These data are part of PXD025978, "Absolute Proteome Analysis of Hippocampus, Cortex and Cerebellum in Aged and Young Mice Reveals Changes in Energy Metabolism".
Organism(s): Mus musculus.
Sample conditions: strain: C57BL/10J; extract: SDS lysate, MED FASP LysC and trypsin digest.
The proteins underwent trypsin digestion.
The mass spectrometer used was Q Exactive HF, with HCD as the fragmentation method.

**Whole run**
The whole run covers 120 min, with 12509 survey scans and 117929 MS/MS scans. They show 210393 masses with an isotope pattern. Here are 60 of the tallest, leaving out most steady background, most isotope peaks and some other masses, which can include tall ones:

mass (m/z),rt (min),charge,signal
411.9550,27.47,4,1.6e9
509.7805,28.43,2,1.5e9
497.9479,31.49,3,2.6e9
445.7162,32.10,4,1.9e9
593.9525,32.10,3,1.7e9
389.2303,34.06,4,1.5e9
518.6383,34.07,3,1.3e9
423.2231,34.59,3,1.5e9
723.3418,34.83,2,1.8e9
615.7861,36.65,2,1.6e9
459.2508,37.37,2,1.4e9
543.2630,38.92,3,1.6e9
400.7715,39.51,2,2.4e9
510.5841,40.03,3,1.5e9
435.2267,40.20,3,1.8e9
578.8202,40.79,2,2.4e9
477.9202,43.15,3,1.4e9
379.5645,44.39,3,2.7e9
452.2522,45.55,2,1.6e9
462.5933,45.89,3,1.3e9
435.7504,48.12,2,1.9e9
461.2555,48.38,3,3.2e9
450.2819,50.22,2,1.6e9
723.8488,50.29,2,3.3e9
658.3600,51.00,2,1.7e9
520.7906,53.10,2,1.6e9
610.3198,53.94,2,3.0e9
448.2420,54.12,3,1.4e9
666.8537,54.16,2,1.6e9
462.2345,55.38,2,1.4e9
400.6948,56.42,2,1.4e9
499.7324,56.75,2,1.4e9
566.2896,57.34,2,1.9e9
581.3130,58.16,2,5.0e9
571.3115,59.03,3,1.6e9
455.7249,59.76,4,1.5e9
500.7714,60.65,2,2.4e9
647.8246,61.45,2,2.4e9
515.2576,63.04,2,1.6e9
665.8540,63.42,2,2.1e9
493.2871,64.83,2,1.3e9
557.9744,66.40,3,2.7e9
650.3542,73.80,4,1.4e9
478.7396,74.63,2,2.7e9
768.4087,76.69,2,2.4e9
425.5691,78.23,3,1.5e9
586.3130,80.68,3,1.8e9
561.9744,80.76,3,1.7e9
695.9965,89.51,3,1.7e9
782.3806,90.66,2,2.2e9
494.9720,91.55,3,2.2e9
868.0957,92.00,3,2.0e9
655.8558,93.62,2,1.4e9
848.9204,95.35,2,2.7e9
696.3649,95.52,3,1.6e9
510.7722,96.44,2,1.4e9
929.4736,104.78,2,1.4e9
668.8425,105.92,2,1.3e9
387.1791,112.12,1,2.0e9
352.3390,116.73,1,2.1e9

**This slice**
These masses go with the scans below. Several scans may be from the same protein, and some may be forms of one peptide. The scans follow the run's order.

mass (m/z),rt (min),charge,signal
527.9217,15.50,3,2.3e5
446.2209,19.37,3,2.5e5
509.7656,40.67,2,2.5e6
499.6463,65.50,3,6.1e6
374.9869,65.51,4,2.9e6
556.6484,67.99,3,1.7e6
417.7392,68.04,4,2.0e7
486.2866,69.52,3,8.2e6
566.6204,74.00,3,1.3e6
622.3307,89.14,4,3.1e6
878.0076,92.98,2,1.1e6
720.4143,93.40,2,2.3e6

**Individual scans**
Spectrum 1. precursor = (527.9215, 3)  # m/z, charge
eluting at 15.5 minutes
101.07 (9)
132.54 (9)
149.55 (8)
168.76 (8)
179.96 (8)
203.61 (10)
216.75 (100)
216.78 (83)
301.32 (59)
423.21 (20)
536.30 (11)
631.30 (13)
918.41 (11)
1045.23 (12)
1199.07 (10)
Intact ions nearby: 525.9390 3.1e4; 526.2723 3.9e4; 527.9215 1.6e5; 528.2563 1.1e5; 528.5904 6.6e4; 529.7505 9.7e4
Identified fragments:
imm. Q 101.07
b3 423.21
b4 536.30
y5 631.30
y8 918.41
Interpretation: REHLQAESPEEEK (confidence 0.90)
Protein: Kinesin-like protein KIF21B (Kif21b, Q9QXL1)

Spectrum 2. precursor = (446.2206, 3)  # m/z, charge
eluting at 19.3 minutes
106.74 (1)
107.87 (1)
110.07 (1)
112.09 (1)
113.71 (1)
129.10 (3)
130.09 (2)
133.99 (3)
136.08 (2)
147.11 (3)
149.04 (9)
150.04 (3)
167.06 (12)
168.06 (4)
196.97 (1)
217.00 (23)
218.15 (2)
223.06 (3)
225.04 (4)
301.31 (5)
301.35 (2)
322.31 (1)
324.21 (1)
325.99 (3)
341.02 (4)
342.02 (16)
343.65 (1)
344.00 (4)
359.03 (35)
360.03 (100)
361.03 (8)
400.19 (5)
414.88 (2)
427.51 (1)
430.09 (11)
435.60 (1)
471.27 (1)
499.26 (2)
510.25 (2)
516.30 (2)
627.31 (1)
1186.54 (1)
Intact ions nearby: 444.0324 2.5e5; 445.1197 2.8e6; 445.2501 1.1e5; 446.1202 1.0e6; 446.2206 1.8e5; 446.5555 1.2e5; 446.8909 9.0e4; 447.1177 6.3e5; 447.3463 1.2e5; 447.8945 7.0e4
Identified fragments:
imm. R-NH3 112.09
y1-H2O 129.10
y1-NH3 130.09
imm. Y 136.08
y1 147.11
y2 218.15
b3 400.19
a4 471.27
b4 499.26
y4 510.25
b5 627.31
Interpretation: RDQVQAEYEAK (confidence 0.90)
Protein: Sorting nexin-30 (Snx30, Q8CE50)

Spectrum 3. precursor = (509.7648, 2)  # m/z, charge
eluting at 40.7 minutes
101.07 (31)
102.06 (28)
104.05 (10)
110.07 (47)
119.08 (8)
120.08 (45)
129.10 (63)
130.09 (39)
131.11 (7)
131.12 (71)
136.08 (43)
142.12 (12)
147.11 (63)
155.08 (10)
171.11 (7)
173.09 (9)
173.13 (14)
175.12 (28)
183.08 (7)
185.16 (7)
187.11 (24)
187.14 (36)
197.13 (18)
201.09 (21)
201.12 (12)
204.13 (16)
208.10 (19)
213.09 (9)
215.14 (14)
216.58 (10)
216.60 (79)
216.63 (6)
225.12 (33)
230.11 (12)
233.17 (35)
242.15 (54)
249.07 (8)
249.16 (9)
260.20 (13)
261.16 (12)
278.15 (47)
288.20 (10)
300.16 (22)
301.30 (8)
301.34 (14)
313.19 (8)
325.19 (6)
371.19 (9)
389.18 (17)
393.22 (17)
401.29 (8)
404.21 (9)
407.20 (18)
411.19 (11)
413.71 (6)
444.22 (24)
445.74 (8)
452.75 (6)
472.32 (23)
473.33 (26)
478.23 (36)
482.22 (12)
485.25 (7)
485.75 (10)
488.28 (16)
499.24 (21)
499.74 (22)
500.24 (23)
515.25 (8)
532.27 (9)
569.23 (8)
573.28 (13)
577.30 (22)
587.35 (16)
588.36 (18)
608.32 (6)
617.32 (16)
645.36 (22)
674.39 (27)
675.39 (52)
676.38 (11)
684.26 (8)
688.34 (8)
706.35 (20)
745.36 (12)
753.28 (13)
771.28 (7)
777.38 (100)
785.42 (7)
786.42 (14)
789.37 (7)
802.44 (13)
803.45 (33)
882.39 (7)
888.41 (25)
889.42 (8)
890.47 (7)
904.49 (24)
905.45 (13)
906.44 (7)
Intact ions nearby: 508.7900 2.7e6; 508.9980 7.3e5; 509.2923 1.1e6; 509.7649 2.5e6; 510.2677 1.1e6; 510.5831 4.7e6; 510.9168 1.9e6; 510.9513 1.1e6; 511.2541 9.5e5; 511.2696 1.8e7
Identified fragments:
imm. Q 101.07
imm. E 102.06
imm. M 104.05
y1-H2O 129.10
y1-NH3 130.09
y1 147.11
b2-NH3 225.12
b2 242.15
y2 278.15
int(AEV) 300.16
b3 313.19
int(AEVA) 371.19
y3-H2O 389.18
y3 407.20
y8-H2O(2+) 444.22
y4 478.23
y5 577.30
y6-H2O 688.34
y6 706.35
y7 777.38
y8-NH3 888.41
Interpretation: LQAEVAEMK (confidence 0.99)
Protein: Kinesin-like protein KIF21B (Kif21b, Q9QXL1)

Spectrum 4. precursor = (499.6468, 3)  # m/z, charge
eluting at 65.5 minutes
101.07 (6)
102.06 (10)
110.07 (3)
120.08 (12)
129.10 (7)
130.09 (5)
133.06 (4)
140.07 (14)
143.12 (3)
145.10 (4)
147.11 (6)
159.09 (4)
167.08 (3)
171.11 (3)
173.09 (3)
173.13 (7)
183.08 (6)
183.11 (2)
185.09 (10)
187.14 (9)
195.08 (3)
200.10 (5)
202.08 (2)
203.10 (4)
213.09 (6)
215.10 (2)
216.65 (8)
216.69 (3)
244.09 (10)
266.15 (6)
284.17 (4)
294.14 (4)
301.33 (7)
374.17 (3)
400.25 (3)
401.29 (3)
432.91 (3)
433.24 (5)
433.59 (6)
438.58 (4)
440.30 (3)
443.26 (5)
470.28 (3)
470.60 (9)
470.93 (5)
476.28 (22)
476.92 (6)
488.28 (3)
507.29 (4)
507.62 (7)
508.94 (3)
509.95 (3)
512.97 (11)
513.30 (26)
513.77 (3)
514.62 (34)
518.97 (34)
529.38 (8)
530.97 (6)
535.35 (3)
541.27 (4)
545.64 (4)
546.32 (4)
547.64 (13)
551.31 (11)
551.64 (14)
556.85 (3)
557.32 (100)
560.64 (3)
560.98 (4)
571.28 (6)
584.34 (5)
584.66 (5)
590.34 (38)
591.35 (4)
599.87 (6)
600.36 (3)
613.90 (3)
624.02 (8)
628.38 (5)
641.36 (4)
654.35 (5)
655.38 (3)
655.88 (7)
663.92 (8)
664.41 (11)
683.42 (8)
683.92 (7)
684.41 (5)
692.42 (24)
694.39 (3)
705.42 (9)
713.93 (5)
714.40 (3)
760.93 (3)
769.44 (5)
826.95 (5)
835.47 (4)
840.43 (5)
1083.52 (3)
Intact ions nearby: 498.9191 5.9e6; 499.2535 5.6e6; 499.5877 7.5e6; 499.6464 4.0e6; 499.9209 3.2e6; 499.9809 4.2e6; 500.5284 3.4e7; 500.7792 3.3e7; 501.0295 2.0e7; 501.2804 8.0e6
Identified fragments:
imm. Q 101.07
y1-H2O 129.10
y1-NH3 130.09
a2 143.12
y1 147.11
b2 171.11
y3(2+) 187.14
y4 529.38
y9(2+) 556.85
y11(2+) 663.92
y12-H2O(2+) 683.42
y12-NH3(2+) 683.92
y12(2+) 692.42
Interpretation: LGTIDRIAQRIIK (confidence 0.90)
Protein: Sorting nexin-30 (Snx30, Q8CE50)
Apparently also in the isolation window: AQTLDQWLEQHK, charge 3, m/z 499.59; its peaks: b2 200.10, y2 284.17, y4 541.27, y5 654.35, y6 840.43, y8 1083.52

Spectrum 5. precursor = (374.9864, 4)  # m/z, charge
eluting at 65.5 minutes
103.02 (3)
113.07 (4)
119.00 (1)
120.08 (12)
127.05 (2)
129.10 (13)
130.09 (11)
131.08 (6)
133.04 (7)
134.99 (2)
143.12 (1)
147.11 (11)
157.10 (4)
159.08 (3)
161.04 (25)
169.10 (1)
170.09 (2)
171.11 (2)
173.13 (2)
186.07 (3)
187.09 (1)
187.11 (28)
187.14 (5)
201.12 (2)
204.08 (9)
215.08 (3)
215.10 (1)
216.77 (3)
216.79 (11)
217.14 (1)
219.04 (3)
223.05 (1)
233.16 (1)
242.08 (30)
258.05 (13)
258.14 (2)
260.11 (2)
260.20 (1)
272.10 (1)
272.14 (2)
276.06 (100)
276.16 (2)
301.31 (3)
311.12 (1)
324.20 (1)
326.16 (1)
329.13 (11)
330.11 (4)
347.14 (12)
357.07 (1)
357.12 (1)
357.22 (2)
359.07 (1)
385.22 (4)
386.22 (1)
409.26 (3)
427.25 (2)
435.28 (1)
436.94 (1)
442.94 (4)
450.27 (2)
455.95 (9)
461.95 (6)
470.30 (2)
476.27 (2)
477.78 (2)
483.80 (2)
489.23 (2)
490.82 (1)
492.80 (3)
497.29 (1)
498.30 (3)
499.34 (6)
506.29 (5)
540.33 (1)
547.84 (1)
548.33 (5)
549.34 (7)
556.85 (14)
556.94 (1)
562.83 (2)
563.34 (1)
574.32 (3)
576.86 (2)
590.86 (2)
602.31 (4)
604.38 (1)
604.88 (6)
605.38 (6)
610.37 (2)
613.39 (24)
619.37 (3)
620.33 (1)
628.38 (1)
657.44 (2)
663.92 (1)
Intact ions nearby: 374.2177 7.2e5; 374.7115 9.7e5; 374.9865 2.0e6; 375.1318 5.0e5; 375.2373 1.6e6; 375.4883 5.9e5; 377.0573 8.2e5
Same neutral mass as scan 4, in a different charge state and at about the same time. The peaks in common include that scan's b2, y1, y3(2+), y9(2+) and y11(2+).
Identified fragments:
y1-H2O 129.10
y1-NH3 130.09
a2 143.12
y1 147.11
b2 171.11
y3(2+) 187.14
y2 260.20
int(IDR) 385.22
y10(3+) 409.26
y11(3+) 442.94
y12(3+) 461.95
y8-NH3(2+) 490.82
int(IDRI) 498.30
y8(2+) 499.34
y9-H2O(2+) 547.84
y9-NH3(2+) 548.33
y9(2+) 556.85
b10(2+) 562.83
y10-H2O(2+) 604.38
y10-NH3(2+) 604.88
y10-NH3(2+)+i 605.38
b11-H2O(2+) 610.37
y10(2+) 613.39
b11(2+) 619.37
y5 657.44
y11(2+) 663.92
Interpretation: LGTIDRIAQRIIK (confidence 0.99)
Protein: Sorting nexin-30 (Snx30, Q8CE50)

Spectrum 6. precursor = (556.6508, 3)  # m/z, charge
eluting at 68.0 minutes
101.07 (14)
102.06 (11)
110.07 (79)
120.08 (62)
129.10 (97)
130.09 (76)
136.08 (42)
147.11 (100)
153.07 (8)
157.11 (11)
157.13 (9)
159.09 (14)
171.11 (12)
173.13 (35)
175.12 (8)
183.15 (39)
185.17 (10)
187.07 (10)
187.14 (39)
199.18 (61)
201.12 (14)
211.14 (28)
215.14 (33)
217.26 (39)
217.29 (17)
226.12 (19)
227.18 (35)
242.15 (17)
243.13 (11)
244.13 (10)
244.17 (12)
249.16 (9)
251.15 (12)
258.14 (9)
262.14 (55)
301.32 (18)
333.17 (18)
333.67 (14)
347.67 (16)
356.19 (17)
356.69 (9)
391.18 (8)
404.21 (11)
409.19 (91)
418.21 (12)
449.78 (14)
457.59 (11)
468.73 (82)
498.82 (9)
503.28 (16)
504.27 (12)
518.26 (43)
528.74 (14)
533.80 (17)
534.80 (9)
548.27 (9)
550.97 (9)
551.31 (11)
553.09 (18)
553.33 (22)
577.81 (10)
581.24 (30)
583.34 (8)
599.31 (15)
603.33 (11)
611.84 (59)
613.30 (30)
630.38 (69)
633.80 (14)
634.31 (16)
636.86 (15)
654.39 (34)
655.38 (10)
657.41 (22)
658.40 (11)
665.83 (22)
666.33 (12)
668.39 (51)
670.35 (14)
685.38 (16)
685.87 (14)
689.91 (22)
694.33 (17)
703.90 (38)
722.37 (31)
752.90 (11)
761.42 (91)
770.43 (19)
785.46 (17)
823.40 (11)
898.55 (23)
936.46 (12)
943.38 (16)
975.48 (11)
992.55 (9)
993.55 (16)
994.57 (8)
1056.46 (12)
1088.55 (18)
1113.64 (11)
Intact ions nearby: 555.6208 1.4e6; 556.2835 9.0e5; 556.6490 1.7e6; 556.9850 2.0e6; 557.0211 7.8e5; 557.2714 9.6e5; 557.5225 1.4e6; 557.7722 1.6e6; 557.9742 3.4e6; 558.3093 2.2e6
Identified fragments:
imm. Q 101.07
imm. H 110.07
imm. F 120.08
y1-H2O 129.10
y1-NH3 130.09
y1 147.11
int(GLA) 242.15
y2-H2O 244.13
y2 262.14
y3 333.17
b5(2+) 356.69
b3-H2O 391.18
b3 409.19
y5 503.28
b8(2+) 533.80
precursor-NH3(3+) 550.97
precursor-NH3(3+)+i 551.31
b9(2+) 583.34
b10-NH3(2+) 603.33
b10(2+) 611.84
y11(2+) 630.38
b11(2+) 668.39
b12(2+) 703.90
b13-NH3(2+) 752.90
b13(2+) 761.42
b6-NH3 823.40
Interpretation: RHDFRQLLVGLADK (confidence 0.99)
Protein: Sorting nexin-30 (Snx30, Q8CE50)
Apparently also in the isolation window: DGRDHIIEVVGSSM(+15.99)PLIGDHQDEDK, charge 5, m/z 556.47; its peaks: b5 581.24, b6 694.33, y8 943.38, y9 1056.46

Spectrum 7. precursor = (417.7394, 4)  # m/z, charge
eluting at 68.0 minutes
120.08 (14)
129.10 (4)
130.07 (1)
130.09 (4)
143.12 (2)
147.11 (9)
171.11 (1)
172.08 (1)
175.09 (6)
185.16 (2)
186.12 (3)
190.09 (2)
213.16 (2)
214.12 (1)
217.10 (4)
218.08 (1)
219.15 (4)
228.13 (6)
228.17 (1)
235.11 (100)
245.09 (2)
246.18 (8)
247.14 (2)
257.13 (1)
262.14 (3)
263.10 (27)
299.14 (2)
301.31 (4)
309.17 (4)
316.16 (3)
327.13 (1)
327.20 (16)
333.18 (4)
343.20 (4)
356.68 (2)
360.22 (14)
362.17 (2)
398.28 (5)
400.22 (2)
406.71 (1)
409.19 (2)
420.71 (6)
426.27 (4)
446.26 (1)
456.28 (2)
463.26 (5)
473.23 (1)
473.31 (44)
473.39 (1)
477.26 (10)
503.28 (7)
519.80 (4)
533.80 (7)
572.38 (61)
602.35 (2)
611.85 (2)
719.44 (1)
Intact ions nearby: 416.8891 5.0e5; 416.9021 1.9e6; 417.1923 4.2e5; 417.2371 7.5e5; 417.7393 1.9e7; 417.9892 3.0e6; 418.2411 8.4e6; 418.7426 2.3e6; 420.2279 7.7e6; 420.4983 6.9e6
The same neutral mass as scan 6, at another charge and at about the same time. Shared peaks include that scan's b3, b5(2+), b8(2+), b10(2+), y1, y2, y3 and y5.
Identified fragments:
imm. F 120.08
y1-H2O 129.10
y1-NH3 130.09
y1 147.11
y2 262.14
y3 333.18
b5(2+) 356.68
b3 409.19
b6(2+) 420.71
y4 446.26
b7(2+) 477.26
y5 503.28
b8(2+) 533.80
y6 602.35
b10(2+) 611.85
Interpretation: RHDFRQLLVGLADK (confidence 0.99)
Protein: Sorting nexin-30 (Snx30, Q8CE50)

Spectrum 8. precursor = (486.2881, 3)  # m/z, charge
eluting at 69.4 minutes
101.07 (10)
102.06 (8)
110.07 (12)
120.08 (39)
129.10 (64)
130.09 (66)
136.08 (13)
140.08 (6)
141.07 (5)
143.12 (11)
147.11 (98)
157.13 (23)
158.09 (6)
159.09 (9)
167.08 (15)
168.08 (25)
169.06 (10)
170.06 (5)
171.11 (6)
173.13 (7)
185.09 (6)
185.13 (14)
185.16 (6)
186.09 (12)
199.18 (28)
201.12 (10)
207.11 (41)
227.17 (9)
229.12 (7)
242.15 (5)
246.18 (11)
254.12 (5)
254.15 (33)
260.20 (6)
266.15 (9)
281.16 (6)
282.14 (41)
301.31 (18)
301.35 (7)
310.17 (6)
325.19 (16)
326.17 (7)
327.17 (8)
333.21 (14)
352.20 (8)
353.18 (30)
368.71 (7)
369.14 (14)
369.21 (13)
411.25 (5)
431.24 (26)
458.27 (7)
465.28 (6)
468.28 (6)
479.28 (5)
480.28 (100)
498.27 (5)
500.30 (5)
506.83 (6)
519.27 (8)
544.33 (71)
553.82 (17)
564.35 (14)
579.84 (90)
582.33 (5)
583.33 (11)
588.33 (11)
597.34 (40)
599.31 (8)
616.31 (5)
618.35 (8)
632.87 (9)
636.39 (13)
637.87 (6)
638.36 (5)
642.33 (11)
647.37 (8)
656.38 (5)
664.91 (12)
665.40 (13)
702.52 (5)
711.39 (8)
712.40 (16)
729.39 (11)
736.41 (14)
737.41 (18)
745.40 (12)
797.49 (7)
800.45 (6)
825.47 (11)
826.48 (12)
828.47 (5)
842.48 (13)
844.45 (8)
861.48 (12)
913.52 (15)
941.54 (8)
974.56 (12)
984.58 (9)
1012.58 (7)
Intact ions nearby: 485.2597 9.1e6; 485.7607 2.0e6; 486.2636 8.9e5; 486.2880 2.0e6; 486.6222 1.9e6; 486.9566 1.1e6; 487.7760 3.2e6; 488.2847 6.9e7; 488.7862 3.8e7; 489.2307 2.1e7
Identified fragments:
a1 101.07
imm. E 102.06
y1-H2O 129.10
y1-NH3 130.09
int(GI-CO) 143.12
y1 147.11
int(IA-CO) 157.13
a2 158.09
b2-H2O 168.08
b2-NH3 169.06
int(GI) 171.11
int(LS-CO) 173.13
int(IA) 185.13
b2 186.09
int(LL-CO) 199.18
int(LS) 201.12
int(LL) 227.17
int(GIA) 242.15
y2 246.18
b3-H2O 281.16
b3-NH3 282.14
y3 333.21
b4-H2O 352.20
b4-NH3 353.18
b8-H2O(2+) 411.25
y8(2+) 431.24
b5-H2O 465.28
y9-NH3(2+) 479.28
precursor-H2O(3+) 480.28
y5 519.27
y10(2+) 544.33
b11-H2O(2+) 553.82
y11(2+) 579.84
b12-H2O(2+) 597.34
y6 618.35
y12(2+) 636.39
b13-NH3(2+) 647.37
y13-NH3(2+) 656.38
b7-H2O 665.40
y8-NH3 844.45
y8 861.48
y9 974.56
Interpretation: QGIALLSRVGESVK (confidence 0.99)
Protein: Sorting nexin-30 (Snx30, Q8CE50)

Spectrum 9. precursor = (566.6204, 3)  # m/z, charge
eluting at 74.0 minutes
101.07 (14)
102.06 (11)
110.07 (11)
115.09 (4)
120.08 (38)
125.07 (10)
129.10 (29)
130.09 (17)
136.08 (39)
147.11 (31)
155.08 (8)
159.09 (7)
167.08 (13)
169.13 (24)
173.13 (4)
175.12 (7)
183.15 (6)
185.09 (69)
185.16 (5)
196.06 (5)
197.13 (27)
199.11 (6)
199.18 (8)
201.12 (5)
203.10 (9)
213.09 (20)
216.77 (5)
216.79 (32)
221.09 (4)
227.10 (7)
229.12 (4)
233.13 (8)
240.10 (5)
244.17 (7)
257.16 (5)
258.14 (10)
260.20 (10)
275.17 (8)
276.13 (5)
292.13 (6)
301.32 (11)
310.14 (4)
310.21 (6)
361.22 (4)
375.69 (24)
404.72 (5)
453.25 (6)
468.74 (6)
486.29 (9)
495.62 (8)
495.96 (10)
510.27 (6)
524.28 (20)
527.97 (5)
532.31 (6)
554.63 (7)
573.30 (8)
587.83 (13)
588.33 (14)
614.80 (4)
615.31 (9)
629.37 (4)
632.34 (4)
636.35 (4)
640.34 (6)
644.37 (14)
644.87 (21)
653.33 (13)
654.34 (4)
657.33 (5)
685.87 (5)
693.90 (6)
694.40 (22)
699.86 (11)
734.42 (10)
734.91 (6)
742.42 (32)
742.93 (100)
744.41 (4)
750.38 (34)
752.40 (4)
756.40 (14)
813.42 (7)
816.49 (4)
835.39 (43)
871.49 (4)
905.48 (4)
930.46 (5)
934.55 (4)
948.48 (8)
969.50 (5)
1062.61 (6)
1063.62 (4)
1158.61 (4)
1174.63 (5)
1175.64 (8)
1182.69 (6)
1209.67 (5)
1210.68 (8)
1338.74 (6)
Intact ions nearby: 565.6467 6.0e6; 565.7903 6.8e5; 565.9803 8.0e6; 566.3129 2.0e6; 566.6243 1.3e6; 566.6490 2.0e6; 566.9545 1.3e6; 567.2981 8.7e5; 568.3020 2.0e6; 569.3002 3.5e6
Identified fragments:
imm. E 102.06
imm. F 120.08
imm. Y 136.08
y1 175.12
y2-NH3 257.16
y3 361.22
y6(2+) 375.69
y4 524.28
b5 573.30
y5 653.33
y6 750.38
b7 835.39
b8-H2O 930.46
b8 948.48
Interpretation: STRVEFDLPEYSVR (confidence 0.95)
Protein: Sorting nexin-30 (Snx30, Q8CE50)

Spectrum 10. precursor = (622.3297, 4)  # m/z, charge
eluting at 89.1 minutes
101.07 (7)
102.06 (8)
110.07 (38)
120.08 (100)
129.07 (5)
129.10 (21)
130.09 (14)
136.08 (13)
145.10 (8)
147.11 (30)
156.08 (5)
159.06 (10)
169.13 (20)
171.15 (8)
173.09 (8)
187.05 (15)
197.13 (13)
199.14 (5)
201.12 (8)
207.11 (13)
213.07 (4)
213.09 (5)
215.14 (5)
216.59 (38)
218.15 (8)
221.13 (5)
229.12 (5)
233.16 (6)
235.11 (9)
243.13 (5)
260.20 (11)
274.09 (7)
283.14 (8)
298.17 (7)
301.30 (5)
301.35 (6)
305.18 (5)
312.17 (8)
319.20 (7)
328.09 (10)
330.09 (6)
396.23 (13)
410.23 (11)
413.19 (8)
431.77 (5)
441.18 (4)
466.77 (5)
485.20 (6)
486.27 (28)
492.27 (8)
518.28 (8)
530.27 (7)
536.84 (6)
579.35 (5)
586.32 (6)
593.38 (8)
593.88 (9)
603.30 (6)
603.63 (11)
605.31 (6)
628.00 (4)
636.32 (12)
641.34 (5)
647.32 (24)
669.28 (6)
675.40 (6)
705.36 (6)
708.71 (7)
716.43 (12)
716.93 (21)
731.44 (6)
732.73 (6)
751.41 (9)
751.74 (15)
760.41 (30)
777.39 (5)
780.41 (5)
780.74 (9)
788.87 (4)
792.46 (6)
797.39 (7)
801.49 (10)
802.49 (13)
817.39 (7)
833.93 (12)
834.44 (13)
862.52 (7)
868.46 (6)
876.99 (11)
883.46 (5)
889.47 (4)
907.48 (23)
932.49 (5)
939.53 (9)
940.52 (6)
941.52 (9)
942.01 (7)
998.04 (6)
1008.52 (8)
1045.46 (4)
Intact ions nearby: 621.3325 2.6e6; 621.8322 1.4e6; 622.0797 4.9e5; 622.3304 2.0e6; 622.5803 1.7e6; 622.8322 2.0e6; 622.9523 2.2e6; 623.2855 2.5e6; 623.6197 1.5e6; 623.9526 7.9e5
Identified fragments:
imm. E 102.06
imm. H 110.07
imm. F 120.08
y1-H2O 129.10
y1-NH3 130.09
y1 147.11
y2-NH3 201.12
y2 218.15
b5(2+) 312.17
y3 319.20
b7(2+) 410.23
b8(2+) 466.77
b4 486.27
y5 579.35
b15(3+) 603.30
b15(3+)+i 603.63
b16(3+) 636.32
b12(2+) 705.36
y13(2+) 777.39
b20(3+) 780.41
b20(3+)+i 780.74
y7 792.46
y14(2+) 833.93
y15(2+) 883.46
y8 939.53
Interpretation: RITDHPVLSFNEHFNVFLTAK selected as M+1 (confidence 0.99)
Protein: Sorting nexin-30 (Snx30, Q8CE50)

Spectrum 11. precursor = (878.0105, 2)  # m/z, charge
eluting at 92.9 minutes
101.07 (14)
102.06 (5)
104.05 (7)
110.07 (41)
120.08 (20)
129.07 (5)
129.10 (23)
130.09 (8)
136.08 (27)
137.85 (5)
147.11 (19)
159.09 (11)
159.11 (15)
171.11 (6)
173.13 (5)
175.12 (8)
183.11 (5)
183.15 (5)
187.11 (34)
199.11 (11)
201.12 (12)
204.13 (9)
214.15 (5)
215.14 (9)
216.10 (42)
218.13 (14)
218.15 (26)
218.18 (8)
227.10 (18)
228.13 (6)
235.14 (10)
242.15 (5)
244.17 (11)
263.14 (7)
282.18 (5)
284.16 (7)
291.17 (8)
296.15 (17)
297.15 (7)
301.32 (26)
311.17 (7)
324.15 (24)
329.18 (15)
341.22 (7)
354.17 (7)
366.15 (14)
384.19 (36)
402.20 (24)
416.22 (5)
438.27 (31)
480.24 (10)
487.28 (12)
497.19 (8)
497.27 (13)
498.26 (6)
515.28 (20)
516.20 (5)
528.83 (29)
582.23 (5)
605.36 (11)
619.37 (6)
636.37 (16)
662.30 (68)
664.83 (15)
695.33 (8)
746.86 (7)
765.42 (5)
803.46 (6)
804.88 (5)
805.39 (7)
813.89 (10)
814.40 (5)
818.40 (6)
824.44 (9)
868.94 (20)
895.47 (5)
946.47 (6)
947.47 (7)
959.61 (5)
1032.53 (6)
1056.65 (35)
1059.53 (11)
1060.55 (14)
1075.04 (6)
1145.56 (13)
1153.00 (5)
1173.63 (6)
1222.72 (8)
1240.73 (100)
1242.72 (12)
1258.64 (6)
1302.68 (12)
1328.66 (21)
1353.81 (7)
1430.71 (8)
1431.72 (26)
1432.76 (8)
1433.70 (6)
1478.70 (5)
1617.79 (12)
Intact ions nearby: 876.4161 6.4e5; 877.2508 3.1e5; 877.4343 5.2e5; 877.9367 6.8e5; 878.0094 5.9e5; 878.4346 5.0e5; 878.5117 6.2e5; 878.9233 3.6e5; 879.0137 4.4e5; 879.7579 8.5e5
Identified fragments:
imm. Q 101.07
y1-H2O 129.10
y1-NH3 130.09
y1 147.11
a2 159.11
b2 187.11
y2 244.17
int(SQL-H2O) 311.17
int(SQL) 329.18
y3 341.22
b4-H2O 384.19
b4 402.20
y4 438.27
a5 487.28
b5-H2O 497.27
b5 515.28
y10(2+) 528.83
int(PSPPLL) 605.36
y6 636.37
y10 1056.65
y12-H2O 1222.72
y12 1240.73
y13 1353.81
Interpretation: SVSQLPSPPLLPTPPPK (confidence 0.90)
Protein: Phosphatase and actin regulator 3 (Phactr3, Q8BYK5)

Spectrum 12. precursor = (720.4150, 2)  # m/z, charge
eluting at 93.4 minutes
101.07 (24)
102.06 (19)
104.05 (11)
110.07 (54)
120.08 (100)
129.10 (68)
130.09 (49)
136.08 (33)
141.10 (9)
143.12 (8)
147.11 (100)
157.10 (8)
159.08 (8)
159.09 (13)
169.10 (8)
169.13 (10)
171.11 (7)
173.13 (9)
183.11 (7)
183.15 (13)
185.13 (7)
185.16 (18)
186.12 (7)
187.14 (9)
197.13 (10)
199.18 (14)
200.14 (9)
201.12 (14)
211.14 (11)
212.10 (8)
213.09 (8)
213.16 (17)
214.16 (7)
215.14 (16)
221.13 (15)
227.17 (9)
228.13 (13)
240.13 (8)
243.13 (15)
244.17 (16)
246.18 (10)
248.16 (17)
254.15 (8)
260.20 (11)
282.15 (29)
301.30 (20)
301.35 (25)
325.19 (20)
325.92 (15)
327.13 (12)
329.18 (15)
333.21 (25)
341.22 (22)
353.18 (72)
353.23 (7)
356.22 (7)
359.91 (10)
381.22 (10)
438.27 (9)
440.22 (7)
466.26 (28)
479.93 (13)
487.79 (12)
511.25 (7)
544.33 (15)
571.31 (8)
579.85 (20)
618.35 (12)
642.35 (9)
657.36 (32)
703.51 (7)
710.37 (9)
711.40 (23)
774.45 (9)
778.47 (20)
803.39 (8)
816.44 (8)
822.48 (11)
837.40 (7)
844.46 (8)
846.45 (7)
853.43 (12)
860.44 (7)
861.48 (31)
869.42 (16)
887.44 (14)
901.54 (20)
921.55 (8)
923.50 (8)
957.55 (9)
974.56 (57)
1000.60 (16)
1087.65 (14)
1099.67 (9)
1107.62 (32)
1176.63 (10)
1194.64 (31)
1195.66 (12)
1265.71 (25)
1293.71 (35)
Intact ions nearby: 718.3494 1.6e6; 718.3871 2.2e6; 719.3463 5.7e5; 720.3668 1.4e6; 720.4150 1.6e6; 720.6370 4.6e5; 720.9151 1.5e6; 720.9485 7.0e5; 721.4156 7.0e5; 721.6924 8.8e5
Relative to scan 8, this peptide measures about 17.03 Da lighter. The peaks in common include scan 8's y1, y2, y3, y6, y8, y9, y10(2+) and y11(2+).
Identified fragments:
imm. Q 101.07
imm. E 102.06
y1-H2O 129.10
y1-NH3 130.09
y1 147.11
y2 246.18
a3 254.15
b3 282.15
a4 325.19
y3 333.21
b4 353.18
a5 438.27
b5 466.26
y9(2+) 487.79
y10(2+) 544.33
y11(2+) 579.85
y6 618.35
y7 774.45
b8 822.48
y8 861.48
b9 921.55
y9-NH3 957.55
y9 974.56
y10 1087.65
b11 1107.62
b12-H2O 1176.63
b12 1194.64
b13 1293.71
Interpretation: (-17.03)-QGIALLSRVGESVK (confidence 0.99)
Protein: Sorting nexin-30 (Snx30, Q8CE50)
Apparently also in the isolation window: IVQVVTAEAVAVLK, charge 2, m/z 720.44; its peaks: b2 213.16, y2 260.20, b3 341.22, y9 901.54, y10 1000.60, y11 1099.67

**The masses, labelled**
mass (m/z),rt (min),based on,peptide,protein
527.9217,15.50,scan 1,REHLQAESPEEEK,Kif21b
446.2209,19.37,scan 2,RDQVQAEYEAK,Snx30
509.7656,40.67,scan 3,LQAEVAEMK,Kif21b
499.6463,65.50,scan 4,LGTIDRIAQRIIK,Snx30
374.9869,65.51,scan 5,LGTIDRIAQRIIK,Snx30
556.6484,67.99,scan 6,RHDFRQLLVGLADK,Snx30
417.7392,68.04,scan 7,RHDFRQLLVGLADK,Snx30
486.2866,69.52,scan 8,QGIALLSRVGESVK,Snx30
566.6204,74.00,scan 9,STRVEFDLPEYSVR,Snx30
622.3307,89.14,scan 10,RITDHPVLSFNEHFNVFLTAK selected as M+1,Snx30
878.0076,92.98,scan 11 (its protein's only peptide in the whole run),SVSQLPSPPLLPTPPPK,Phactr3 (rests on one peptide)
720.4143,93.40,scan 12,(-17.03)-QGIALLSRVGESVK,Snx30

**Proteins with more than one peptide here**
- Scans 1 and 3: 2 peptides of Kinesin-like protein KIF21B (Kif21b, Q9QXL1). These scans cover residues 749-757 and 962-974 of its 1668 residues.
- Scans 2, 4, 5, 6, 7, 8, 9, 10 and 12: 6 peptides of Sorting nexin-30 (Snx30, Q8CE50). These scans cover residues 117-130, 186-206, 214-227, 256-268, 344-354 and 398-411 of its 437 residues.